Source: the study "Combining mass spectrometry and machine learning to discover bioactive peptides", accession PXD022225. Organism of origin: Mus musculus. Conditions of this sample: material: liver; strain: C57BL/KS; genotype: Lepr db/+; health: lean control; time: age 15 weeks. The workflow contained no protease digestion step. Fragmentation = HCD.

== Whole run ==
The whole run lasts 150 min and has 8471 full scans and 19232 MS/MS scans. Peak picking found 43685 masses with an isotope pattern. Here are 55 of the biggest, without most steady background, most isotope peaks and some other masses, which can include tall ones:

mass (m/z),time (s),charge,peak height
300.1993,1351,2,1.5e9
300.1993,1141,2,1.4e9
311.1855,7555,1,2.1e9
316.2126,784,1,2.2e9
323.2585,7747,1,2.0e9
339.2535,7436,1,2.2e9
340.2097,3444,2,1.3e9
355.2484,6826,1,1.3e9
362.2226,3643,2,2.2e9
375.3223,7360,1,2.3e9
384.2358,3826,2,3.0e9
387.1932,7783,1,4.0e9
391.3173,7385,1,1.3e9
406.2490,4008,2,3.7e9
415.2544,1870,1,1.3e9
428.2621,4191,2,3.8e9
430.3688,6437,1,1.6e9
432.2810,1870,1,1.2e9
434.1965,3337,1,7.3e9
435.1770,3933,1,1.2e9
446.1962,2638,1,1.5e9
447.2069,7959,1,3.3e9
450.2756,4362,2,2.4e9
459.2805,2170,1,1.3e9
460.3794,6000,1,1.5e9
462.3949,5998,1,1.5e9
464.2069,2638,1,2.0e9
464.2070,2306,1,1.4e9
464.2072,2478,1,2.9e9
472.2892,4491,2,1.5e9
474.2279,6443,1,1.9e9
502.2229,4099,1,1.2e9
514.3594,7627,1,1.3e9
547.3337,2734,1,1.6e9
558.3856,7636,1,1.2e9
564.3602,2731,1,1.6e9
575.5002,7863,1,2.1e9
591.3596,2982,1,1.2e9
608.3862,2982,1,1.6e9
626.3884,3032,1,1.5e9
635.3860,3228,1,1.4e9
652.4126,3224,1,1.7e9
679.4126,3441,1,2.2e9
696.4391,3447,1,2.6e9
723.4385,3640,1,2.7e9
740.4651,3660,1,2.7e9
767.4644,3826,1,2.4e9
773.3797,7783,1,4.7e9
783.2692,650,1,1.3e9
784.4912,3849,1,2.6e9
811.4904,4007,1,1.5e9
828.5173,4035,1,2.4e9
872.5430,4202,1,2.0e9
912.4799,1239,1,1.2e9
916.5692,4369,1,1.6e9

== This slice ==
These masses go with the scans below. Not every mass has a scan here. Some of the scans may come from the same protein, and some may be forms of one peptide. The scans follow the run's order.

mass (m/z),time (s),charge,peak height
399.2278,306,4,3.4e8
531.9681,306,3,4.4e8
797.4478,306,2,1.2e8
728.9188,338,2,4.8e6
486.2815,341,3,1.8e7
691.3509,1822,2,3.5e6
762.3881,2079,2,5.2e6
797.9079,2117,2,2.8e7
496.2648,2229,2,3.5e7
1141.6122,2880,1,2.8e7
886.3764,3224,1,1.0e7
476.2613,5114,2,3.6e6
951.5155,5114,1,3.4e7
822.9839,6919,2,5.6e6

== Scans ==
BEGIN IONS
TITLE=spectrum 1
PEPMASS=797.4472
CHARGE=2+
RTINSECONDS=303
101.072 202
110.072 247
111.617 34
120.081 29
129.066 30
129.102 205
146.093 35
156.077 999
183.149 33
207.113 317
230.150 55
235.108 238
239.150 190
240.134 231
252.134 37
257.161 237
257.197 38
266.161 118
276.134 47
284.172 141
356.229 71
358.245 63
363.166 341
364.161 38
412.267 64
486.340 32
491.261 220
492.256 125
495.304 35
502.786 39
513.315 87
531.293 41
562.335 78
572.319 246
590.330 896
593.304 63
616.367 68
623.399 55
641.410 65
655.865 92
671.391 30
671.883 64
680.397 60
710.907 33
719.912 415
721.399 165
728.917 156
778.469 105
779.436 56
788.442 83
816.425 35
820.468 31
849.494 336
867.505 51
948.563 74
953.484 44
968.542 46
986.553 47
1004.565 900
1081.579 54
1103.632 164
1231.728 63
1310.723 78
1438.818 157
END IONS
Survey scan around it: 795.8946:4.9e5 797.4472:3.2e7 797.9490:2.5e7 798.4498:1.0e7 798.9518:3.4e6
Proposed sequence: SFQKVPEHKTKKH
ID confidence: 0.99
Close rivals: none found
Protein: Vitamin K epoxide reductase complex subunit 1 (Vkorc1, Q9CRC0)
Fragment assignments:
* 156.077 = y1
* 1004.565 = y8
* 590.330 = b5
* 719.912 = b12^2+
* 363.166 = b3
* 207.113 = a2
* 110.072 = immonium H
* 572.319 = b5-H2O
* 235.108 = b2
* 257.161 = int(QK)
* 491.261 = b4
* 101.072 = immonium Q
* 721.399 = int(PEHKTK)
* 1103.632 = y9
* 1438.818 = b12
* 284.172 = y2
* 492.256 = int(PEHK)
* 266.161 = y2-H2O
* 778.469 = y6
* 655.865 = b11^2+
* 513.315 = y4
* 788.442 = parent-H2O^2+
* 562.335 = a5
* 1310.723 = b11
* 356.229 = int(QKV)
* 616.367 = y10^2+
* 641.410 = y5
* 671.883 = y11-NH3^2+
* 412.267 = y3
* 1231.728 = y10
* 358.245 = int(KTK)
* 593.304 = int(PEHKT)
* 680.397 = y11^2+
* 623.399 = y5-H2O
* 230.150 = int(KT)
* 1081.579 = b9
* 276.134 = int(FQ)
* 986.553 = y8-H2O
* 953.484 = b8
* 502.786 = y8^2+
* 257.197 = int(KK)
* 364.161 = int(PEH)
* 495.304 = y4-H2O
* 816.425 = b7
* 710.907 = b12-H2O^2+
* 486.340 = int(KTKK)
* 671.391 = y11-H2O^2+
* 120.081 = immonium F

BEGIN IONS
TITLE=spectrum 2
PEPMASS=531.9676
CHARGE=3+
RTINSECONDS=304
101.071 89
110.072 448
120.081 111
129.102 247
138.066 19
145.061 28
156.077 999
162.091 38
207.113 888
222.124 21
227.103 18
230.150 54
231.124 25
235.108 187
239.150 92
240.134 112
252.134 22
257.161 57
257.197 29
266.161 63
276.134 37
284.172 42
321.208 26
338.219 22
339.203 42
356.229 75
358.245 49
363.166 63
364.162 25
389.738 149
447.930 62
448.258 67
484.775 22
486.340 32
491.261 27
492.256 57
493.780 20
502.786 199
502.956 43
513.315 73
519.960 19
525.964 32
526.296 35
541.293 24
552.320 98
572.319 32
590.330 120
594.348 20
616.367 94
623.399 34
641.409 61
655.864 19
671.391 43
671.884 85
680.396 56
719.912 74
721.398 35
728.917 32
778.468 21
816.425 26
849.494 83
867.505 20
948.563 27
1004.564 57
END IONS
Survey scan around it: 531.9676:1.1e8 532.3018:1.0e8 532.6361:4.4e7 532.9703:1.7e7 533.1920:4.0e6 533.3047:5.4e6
Same neutral mass as scan 1, in a different charge state and at about the same time. Shared peaks include that scan's y2, y4, y5, y6, y8, y8^2+, y10^2+ and y11^2+.
Proposed sequence: SFQKVPEHKTKKH
ID confidence: 0.99
Close rivals: none found
Protein: Vitamin K epoxide reductase complex subunit 1 (Vkorc1, Q9CRC0)
Fragment assignments:
* 156.077 = y1
* 207.113 = a2
* 110.072 = immonium H
* 502.786 = y8^2+
* 235.108 = b2
* 389.738 = y6^2+
* 590.330 = b5
* 120.081 = immonium F
* 552.320 = y9^2+
* 616.367 = y10^2+
* 101.071 = immonium Q
* 671.884 = y11-NH3^2+
* 356.229 = int(QKV)
* 719.912 = b12^2+
* 513.315 = y4
* 363.166 = b3
* 266.161 = y2-H2O
* 641.409 = y5
* 1004.564 = y8
* 257.161 = y4^2+
* 492.256 = int(PEHK)
* 680.396 = y11^2+
* 230.150 = int(KT)
* 358.245 = int(KTK)
* 502.956 = y12^3+
* 671.391 = y11-H2O^2+
* 284.172 = y2
* 276.134 = int(FQ)
* 526.296 = parent-NH3^3+
* 721.398 = int(PEHKTK)
* 623.399 = y5-H2O
* 572.319 = b5-H2O
* 525.964 = parent-H2O^3+
* 486.340 = int(KTKK)
* 257.197 = int(KK)
* 491.261 = b4
* 816.425 = b7
* 321.208 = y5^2+
* 364.162 = int(PEH)
* 541.293 = b9^2+
* 778.468 = y6
* 493.780 = y8-H2O^2+
* 655.864 = b11^2+
* 138.066 = y1-H2O
* 227.103 = int(PE)

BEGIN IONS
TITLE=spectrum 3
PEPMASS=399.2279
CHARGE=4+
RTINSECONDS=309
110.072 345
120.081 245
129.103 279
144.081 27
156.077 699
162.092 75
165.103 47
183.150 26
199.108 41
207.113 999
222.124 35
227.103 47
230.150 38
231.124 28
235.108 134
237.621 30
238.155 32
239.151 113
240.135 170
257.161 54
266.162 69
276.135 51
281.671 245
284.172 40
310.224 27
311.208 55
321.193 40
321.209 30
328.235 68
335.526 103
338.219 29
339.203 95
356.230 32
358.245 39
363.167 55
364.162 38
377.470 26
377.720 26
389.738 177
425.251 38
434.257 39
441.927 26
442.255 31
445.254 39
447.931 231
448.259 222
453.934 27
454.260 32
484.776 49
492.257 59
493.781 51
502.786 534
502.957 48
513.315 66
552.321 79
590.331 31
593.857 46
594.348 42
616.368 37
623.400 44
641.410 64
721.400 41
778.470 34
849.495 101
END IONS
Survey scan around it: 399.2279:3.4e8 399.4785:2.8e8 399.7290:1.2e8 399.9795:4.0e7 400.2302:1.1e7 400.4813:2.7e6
Same neutral mass as scan 2, at another charge and at about the same time. Recurring here: scan 2's y5, y5^2+, y6, y6^2+, y8^2+, y9^2+, y10^2+ and y12^3+.
Proposed sequence: SFQKVPEHKTKKH
ID confidence: 0.99
Close rivals: none found
Protein: Vitamin K epoxide reductase complex subunit 1 (Vkorc1, Q9CRC0)
Fragment assignments:
* 207.113 = a2
* 156.077 = y1
* 502.786 = y8^2+
* 110.072 = immonium H
* 120.081 = immonium F
* 389.738 = y6^2+
* 235.108 = b2
* 335.526 = y8^3+
* 552.321 = y9^2+
* 266.162 = y2-H2O
* 513.315 = y4
* 641.410 = y5
* 492.257 = int(PEHK)
* 363.167 = b3
* 257.161 = y4^2+
* 493.781 = y8-H2O^2+
* 276.135 = int(FQ)
* 502.957 = y12^3+
* 227.103 = int(PE)
* 623.400 = y5-H2O
* 199.108 = int(PE-CO)
* 721.400 = int(PEHKTK)
* 284.172 = y2
* 445.254 = y7-H2O^2+
* 358.245 = int(KTK)
* 230.150 = int(KT)
* 364.162 = int(PEH)
* 616.368 = y10^2+
* 778.470 = y6
* 454.260 = y7^2+
* 356.230 = int(QKV)
* 590.331 = b5
* 321.209 = y5^2+
* 237.621 = b4-NH3^2+
* 453.934 = y11^3+
* 377.720 = y12^4+ M+1
* 377.470 = y12^4+

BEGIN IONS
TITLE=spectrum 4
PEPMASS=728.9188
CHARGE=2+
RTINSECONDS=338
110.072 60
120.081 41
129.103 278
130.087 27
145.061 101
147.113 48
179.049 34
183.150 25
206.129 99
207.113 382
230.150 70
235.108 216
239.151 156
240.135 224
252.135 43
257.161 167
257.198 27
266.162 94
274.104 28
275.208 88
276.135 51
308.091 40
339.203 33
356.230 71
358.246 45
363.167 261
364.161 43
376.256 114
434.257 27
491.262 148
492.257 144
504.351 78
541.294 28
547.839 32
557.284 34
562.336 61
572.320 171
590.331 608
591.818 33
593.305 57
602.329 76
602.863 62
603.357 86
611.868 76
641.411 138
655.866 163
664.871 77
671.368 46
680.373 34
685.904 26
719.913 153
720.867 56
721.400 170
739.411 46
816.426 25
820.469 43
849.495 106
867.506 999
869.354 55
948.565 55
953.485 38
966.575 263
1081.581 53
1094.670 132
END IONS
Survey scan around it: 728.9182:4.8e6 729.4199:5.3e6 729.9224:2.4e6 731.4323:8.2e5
Relative to scan 1, the neutral mass is about 137.06 Da lighter. Recurring here: that scan's b2, b3, b4, b5, b7, b8, b9 and b11^2+. Moved by the same mass: scan 1's y2 to 147.113 (y1 here), y3 to 275.208 (y2 here), y4 to 376.256 (y3 here), y5 to 504.351 (y4 here), y6 to 641.411 (y5 here).
Proposed sequence: SFQKVPEHKTKK
ID confidence: 0.99
Close rivals: none found
Protein: Vitamin K epoxide reductase complex subunit 1 (Vkorc1, Q9CRC0)
Fragment assignments:
* 867.506 = y7
* 590.331 = b5
* 207.113 = a2
* 129.103 = y1-H2O
* 966.575 = y8
* 363.167 = b3
* 235.108 = b2
* 572.320 = b5-H2O
* 721.400 = int(PEHKTK)
* 257.161 = int(QK)
* 655.866 = b11^2+
* 719.913 = parent-H2O^2+
* 491.262 = b4
* 492.257 = int(PEHK)
* 641.411 = y5
* 1094.670 = y9
* 376.256 = y3
* 849.495 = y7-H2O
* 266.162 = int(HK)
* 275.208 = y2
* 603.357 = y10-NH3^2+
* 504.351 = y4
* 611.868 = y10^2+
* 356.230 = int(QKV)
* 230.150 = int(KT)
* 602.863 = y10-H2O^2+
* 562.336 = a5
* 110.072 = immonium H
* 593.305 = int(PEHKT)
* 948.565 = y8-H2O
* 1081.581 = b9
* 276.135 = int(FQ)
* 147.113 = y1
* 358.246 = y3-H2O
* 364.161 = int(PEH)
* 120.081 = immonium F
* 953.485 = b8
* 591.818 = b10^2+
* 547.839 = y9^2+
* 541.294 = b9^2+
* 257.198 = y2-H2O
* 434.257 = y7^2+
* 130.087 = y1-NH3
* 816.426 = b7

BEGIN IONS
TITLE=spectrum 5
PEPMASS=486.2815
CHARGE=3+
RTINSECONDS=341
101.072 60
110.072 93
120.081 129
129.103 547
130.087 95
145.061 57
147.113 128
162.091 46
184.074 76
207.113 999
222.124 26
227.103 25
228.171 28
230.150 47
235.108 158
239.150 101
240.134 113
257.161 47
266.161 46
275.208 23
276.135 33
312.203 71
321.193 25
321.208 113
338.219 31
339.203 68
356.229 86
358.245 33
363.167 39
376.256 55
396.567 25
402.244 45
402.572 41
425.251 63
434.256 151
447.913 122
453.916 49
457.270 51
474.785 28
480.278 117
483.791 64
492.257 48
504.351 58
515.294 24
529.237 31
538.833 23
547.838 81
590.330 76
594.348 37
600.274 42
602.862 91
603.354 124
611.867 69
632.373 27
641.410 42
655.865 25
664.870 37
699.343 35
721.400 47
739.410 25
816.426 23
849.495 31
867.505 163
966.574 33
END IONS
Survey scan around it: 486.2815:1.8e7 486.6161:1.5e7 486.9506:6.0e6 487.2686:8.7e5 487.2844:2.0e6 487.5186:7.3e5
The same neutral mass as scan 4, at another charge and at about the same time. The peaks in common include scan 4's y3, y4, y5, y7, y7^2+, y8, y9^2+ and y10^2+.
Proposed sequence: SFQKVPEHKTKK
ID confidence: 0.99
Close rivals: none found
Protein: Vitamin K epoxide reductase complex subunit 1 (Vkorc1, Q9CRC0)
Fragment assignments:
* 207.113 = a2
* 129.103 = y1-H2O
* 867.505 = y7
* 235.108 = b2
* 434.256 = y7^2+
* 120.081 = immonium F
* 147.113 = y1
* 603.354 = y10-NH3^2+
* 480.278 = parent-H2O^3+
* 321.208 = y5^2+
* 130.087 = y1-NH3
* 110.072 = immonium H
* 602.862 = y10-H2O^2+
* 356.229 = int(QKV)
* 547.838 = y9^2+
* 590.330 = b5
* 312.203 = y5-H2O^2+
* 611.867 = y10^2+
* 483.791 = y8^2+
* 425.251 = y7-H2O^2+
* 101.072 = immonium Q
* 504.351 = y4
* 376.256 = y3
* 457.270 = y11^3+
* 492.257 = int(PEHK)
* 230.150 = int(KT)
* 721.400 = int(PEHKTK)
* 257.161 = int(QK)
* 266.161 = int(HK)
* 641.410 = y5
* 363.167 = b3
* 276.135 = int(FQ)
* 358.245 = y3-H2O
* 966.574 = y8
* 849.495 = y7-H2O
* 474.785 = y8-H2O^2+
* 228.171 = int(KV)
* 655.865 = b11^2+
* 227.103 = int(PE)
* 816.426 = b7
* 538.833 = y9-H2O^2+
* 275.208 = y2

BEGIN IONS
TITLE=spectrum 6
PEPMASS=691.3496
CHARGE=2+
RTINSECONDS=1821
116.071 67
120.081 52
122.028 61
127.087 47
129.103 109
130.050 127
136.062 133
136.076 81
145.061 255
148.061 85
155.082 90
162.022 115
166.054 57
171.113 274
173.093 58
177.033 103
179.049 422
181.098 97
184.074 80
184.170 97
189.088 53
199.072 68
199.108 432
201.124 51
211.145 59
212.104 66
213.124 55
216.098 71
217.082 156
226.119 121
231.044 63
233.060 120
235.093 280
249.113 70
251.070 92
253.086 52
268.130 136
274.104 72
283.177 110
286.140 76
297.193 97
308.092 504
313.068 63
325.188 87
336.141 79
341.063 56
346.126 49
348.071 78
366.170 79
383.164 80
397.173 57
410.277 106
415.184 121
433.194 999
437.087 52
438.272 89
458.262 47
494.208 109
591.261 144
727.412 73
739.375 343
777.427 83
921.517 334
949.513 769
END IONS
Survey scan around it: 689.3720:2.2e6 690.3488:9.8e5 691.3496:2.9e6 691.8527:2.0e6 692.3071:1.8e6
Proposed sequence: ATPRPTDPIPTSE
ID confidence: 0.99
Close rivals: none found
Protein: Golgi-specific brefeldin A-resistance guanine nucleotide exchange factor 1 (Gbf1, Q6DFZ1)
Fragment assignments:
* 433.194 = y4
* 949.513 = b9
* 739.375 = b7
* 921.517 = a9
* 235.093 = y2
* 217.082 = y2-H2O
* 268.130 = int(PTS-H2O)
* 130.050 = y1-H2O
* 415.184 = y4-H2O
* 155.082 = b2-H2O
* 148.061 = y1
* 336.141 = y3
* 286.140 = int(PTS)
* 173.093 = b2

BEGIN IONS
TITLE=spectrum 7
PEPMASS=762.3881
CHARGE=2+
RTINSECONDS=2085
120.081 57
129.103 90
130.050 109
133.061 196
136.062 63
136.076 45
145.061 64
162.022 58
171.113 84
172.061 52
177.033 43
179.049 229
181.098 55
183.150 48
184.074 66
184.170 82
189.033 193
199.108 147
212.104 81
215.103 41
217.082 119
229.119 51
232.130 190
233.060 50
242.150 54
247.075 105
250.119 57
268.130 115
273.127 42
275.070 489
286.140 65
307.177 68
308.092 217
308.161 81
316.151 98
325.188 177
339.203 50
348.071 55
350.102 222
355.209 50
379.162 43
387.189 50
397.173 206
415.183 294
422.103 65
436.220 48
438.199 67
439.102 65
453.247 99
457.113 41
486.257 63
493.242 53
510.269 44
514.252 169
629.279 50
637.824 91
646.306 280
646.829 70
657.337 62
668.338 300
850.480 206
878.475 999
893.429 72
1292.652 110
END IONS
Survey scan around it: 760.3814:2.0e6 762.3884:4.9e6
Proposed sequence: TPRPTDPIPTSEVN
ID confidence: 0.90
Close rivals: none found
Protein: Golgi-specific brefeldin A-resistance guanine nucleotide exchange factor 1 (Gbf1, Q6DFZ1)
Fragment assignments:
* 878.475 = b8
* 668.338 = b6
* 415.183 = int(PTSE)
* 646.306 = y6
* 850.480 = a8
* 133.061 = y1
* 232.130 = y2
* 514.252 = int(PTSEV)
* 199.108 = b2
* 268.130 = int(PTS-H2O)
* 1292.652 = b12
* 316.151 = int(SEV)
* 637.824 = b12-H2O^2+
* 171.113 = a2
* 646.829 = b12^2+
* 286.140 = int(PTS)
* 181.098 = b2-H2O
* 355.209 = b3
* 629.279 = y6-NH3
* 215.103 = y2-NH3

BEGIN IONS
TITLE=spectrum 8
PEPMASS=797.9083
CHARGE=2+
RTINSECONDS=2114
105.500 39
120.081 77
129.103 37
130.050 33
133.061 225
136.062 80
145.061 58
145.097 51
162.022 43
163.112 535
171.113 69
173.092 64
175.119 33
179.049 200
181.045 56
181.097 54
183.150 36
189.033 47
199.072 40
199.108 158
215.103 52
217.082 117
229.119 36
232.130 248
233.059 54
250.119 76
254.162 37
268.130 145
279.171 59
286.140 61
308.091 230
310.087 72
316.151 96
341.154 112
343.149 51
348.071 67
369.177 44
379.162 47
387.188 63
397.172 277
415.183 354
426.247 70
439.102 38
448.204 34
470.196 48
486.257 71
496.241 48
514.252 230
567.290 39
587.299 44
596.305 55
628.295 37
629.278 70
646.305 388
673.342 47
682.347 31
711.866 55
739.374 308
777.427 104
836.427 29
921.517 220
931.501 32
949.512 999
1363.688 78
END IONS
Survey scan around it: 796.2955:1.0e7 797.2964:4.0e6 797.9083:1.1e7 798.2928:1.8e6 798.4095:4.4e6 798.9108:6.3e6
Relative to scan 7, this peptide measures about 71.04 Da heavier. Shared peaks include that scan's y1, y2 and y6. Shifted by that mass, divided by the ion's charge: that scan's b3 to 426.247 (b4 here), b6 to 739.374 (b7 here), b8 to 949.512 (b9 here), b12 to 1363.688 (b13 here), b12^2+ to 682.347 (b13^2+ here).
Proposed sequence: ATPRPTDPIPTSEVN
ID confidence: 0.99
Close rivals: none found
Protein: Golgi-specific brefeldin A-resistance guanine nucleotide exchange factor 1 (Gbf1, Q6DFZ1)
Fragment assignments:
* 949.512 = b9
* 646.305 = y6
* 415.183 = int(PTSE)
* 739.374 = b7
* 232.130 = y2
* 514.252 = int(PTSEV)
* 133.061 = y1
* 921.517 = a9
* 268.130 = int(PTS-H2O)
* 316.151 = int(SEV)
* 1363.688 = b13
* 426.247 = b4
* 629.278 = y6-NH3
* 173.092 = b2
* 286.140 = int(PTS)
* 711.866 = y13^2+
* 215.103 = y2-NH3
* 145.097 = a2
* 673.342 = b13-H2O^2+
* 567.290 = int(PRPTD)
* 628.295 = y6-H2O
* 448.204 = y4
* 931.501 = b9-H2O
* 682.347 = b13^2+
* 836.427 = b8

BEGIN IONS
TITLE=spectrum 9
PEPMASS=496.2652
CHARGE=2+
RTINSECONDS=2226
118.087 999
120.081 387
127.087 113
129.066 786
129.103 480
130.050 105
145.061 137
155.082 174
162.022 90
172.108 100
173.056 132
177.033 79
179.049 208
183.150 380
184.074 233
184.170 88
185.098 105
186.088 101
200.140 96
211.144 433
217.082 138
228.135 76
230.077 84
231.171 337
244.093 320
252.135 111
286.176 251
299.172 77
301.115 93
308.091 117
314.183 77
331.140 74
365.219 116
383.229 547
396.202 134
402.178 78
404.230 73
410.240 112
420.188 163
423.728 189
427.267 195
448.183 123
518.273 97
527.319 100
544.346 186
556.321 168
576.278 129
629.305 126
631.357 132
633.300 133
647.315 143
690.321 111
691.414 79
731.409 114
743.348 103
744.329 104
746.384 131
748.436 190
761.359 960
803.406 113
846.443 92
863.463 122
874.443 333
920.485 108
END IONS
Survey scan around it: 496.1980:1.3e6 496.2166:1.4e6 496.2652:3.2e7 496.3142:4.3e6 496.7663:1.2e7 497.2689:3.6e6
Proposed sequence: no peptide assigned

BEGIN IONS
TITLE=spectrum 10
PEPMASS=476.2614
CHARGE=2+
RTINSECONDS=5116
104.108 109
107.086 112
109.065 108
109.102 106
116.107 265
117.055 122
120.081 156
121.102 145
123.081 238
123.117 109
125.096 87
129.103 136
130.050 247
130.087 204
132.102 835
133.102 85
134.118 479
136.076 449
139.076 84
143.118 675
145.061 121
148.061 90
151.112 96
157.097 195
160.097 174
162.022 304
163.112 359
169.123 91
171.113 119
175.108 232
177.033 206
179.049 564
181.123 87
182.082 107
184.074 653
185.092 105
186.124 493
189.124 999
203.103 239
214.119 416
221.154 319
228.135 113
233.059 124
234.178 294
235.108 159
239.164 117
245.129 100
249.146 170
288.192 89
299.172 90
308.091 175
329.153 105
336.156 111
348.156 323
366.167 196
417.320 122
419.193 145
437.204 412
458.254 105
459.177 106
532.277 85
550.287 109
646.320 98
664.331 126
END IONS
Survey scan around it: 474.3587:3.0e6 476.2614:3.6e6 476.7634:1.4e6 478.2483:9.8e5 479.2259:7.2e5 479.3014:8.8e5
Proposed sequence: TTYAINVGL
ID confidence: 0.99
Close rivals: none found
Protein: Vitamin K epoxide reductase complex subunit 1 (Vkorc1, Q9CRC0)
Fragment assignments:
* 189.124 = y2
* 132.102 = y1
* 136.076 = immonium Y
* 437.204 = b4
* 348.156 = b3-H2O
* 203.103 = b2
* 175.108 = a2
* 366.167 = b3
* 419.193 = b4-H2O
* 664.331 = b6
* 171.113 = y2-H2O
* 336.156 = int(TYA)
* 550.287 = b5
* 185.092 = b2-H2O
* 646.320 = b6-H2O
* 299.172 = int(AIN)
* 288.192 = y3
* 532.277 = b5-H2O

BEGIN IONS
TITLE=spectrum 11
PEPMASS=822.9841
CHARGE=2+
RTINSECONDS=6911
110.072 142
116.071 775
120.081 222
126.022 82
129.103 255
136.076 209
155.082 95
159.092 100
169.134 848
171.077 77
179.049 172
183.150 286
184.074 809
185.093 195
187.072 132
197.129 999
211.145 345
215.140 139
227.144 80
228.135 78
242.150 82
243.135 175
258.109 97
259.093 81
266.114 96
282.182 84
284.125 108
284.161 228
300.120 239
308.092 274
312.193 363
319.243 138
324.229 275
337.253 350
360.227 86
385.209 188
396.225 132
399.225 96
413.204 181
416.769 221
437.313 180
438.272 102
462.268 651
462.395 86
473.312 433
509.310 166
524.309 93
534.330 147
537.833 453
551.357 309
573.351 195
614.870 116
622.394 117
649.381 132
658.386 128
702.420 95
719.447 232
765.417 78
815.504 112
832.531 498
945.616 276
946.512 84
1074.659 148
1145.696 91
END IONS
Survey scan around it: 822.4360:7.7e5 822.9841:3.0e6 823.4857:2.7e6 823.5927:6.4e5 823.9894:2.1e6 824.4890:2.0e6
Proposed sequence: PIILNPALIEATSPVP
ID confidence: 0.99
Close rivals: none found
Protein: Golgi-specific brefeldin A-resistance guanine nucleotide exchange factor 1 (Gbf1, Q6DFZ1)
Fragment assignments:
* 197.129 = y2-H2O
* 116.071 = y1
* 832.531 = b8
* 312.193 = y3
* 211.145 = b2
* 551.357 = b5
* 183.150 = a2
* 945.616 = b9
* 324.229 = b3
* 719.447 = b7
* 284.161 = int(SPV)
* 385.209 = int(TSPV)
* 437.313 = b4
* 1074.659 = b10
* 534.330 = b5-NH3
* 215.140 = y2
* 396.225 = int(LNPA)
* 815.504 = b8-NH3
* 438.272 = int(ILNP)
* 399.225 = y4
* 702.420 = b7-NH3
* 524.309 = int(PALIE)
* 1145.696 = b11
* 282.182 = int(PAL)

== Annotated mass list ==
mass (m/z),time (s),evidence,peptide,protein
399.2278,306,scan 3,SFQKVPEHKTKKH,Vkorc1
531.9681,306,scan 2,SFQKVPEHKTKKH,Vkorc1
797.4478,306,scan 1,SFQKVPEHKTKKH,Vkorc1
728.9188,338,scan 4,SFQKVPEHKTKK,Vkorc1
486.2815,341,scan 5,SFQKVPEHKTKK,Vkorc1
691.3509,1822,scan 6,ATPRPTDPIPTSE,Gbf1
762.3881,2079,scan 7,TPRPTDPIPTSEVN,Gbf1
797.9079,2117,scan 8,ATPRPTDPIPTSEVN,Gbf1
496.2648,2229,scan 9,unlabelled,-
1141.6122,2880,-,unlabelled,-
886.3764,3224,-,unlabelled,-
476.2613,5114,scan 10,TTYAINVGL,Vkorc1
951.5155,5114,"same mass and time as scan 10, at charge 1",TTYAINVGL,Vkorc1
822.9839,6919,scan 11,PIILNPALIEATSPVP,Gbf1

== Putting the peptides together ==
- Scans 1, 2, 3, 4, 5 and 10: 3 peptides of Vitamin K epoxide reductase complex subunit 1 (Vkorc1, Q9CRC0). These scans cover residues 137-145 and 149-161 of its 161 residues.
- Scans 6, 7, 8 and 11: 4 peptides of Golgi-specific brefeldin A-resistance guanine nucleotide exchange factor 1 (Gbf1, Q6DFZ1). These scans cover residues 1829-1844 and 1847-1861 of its 1861 residues.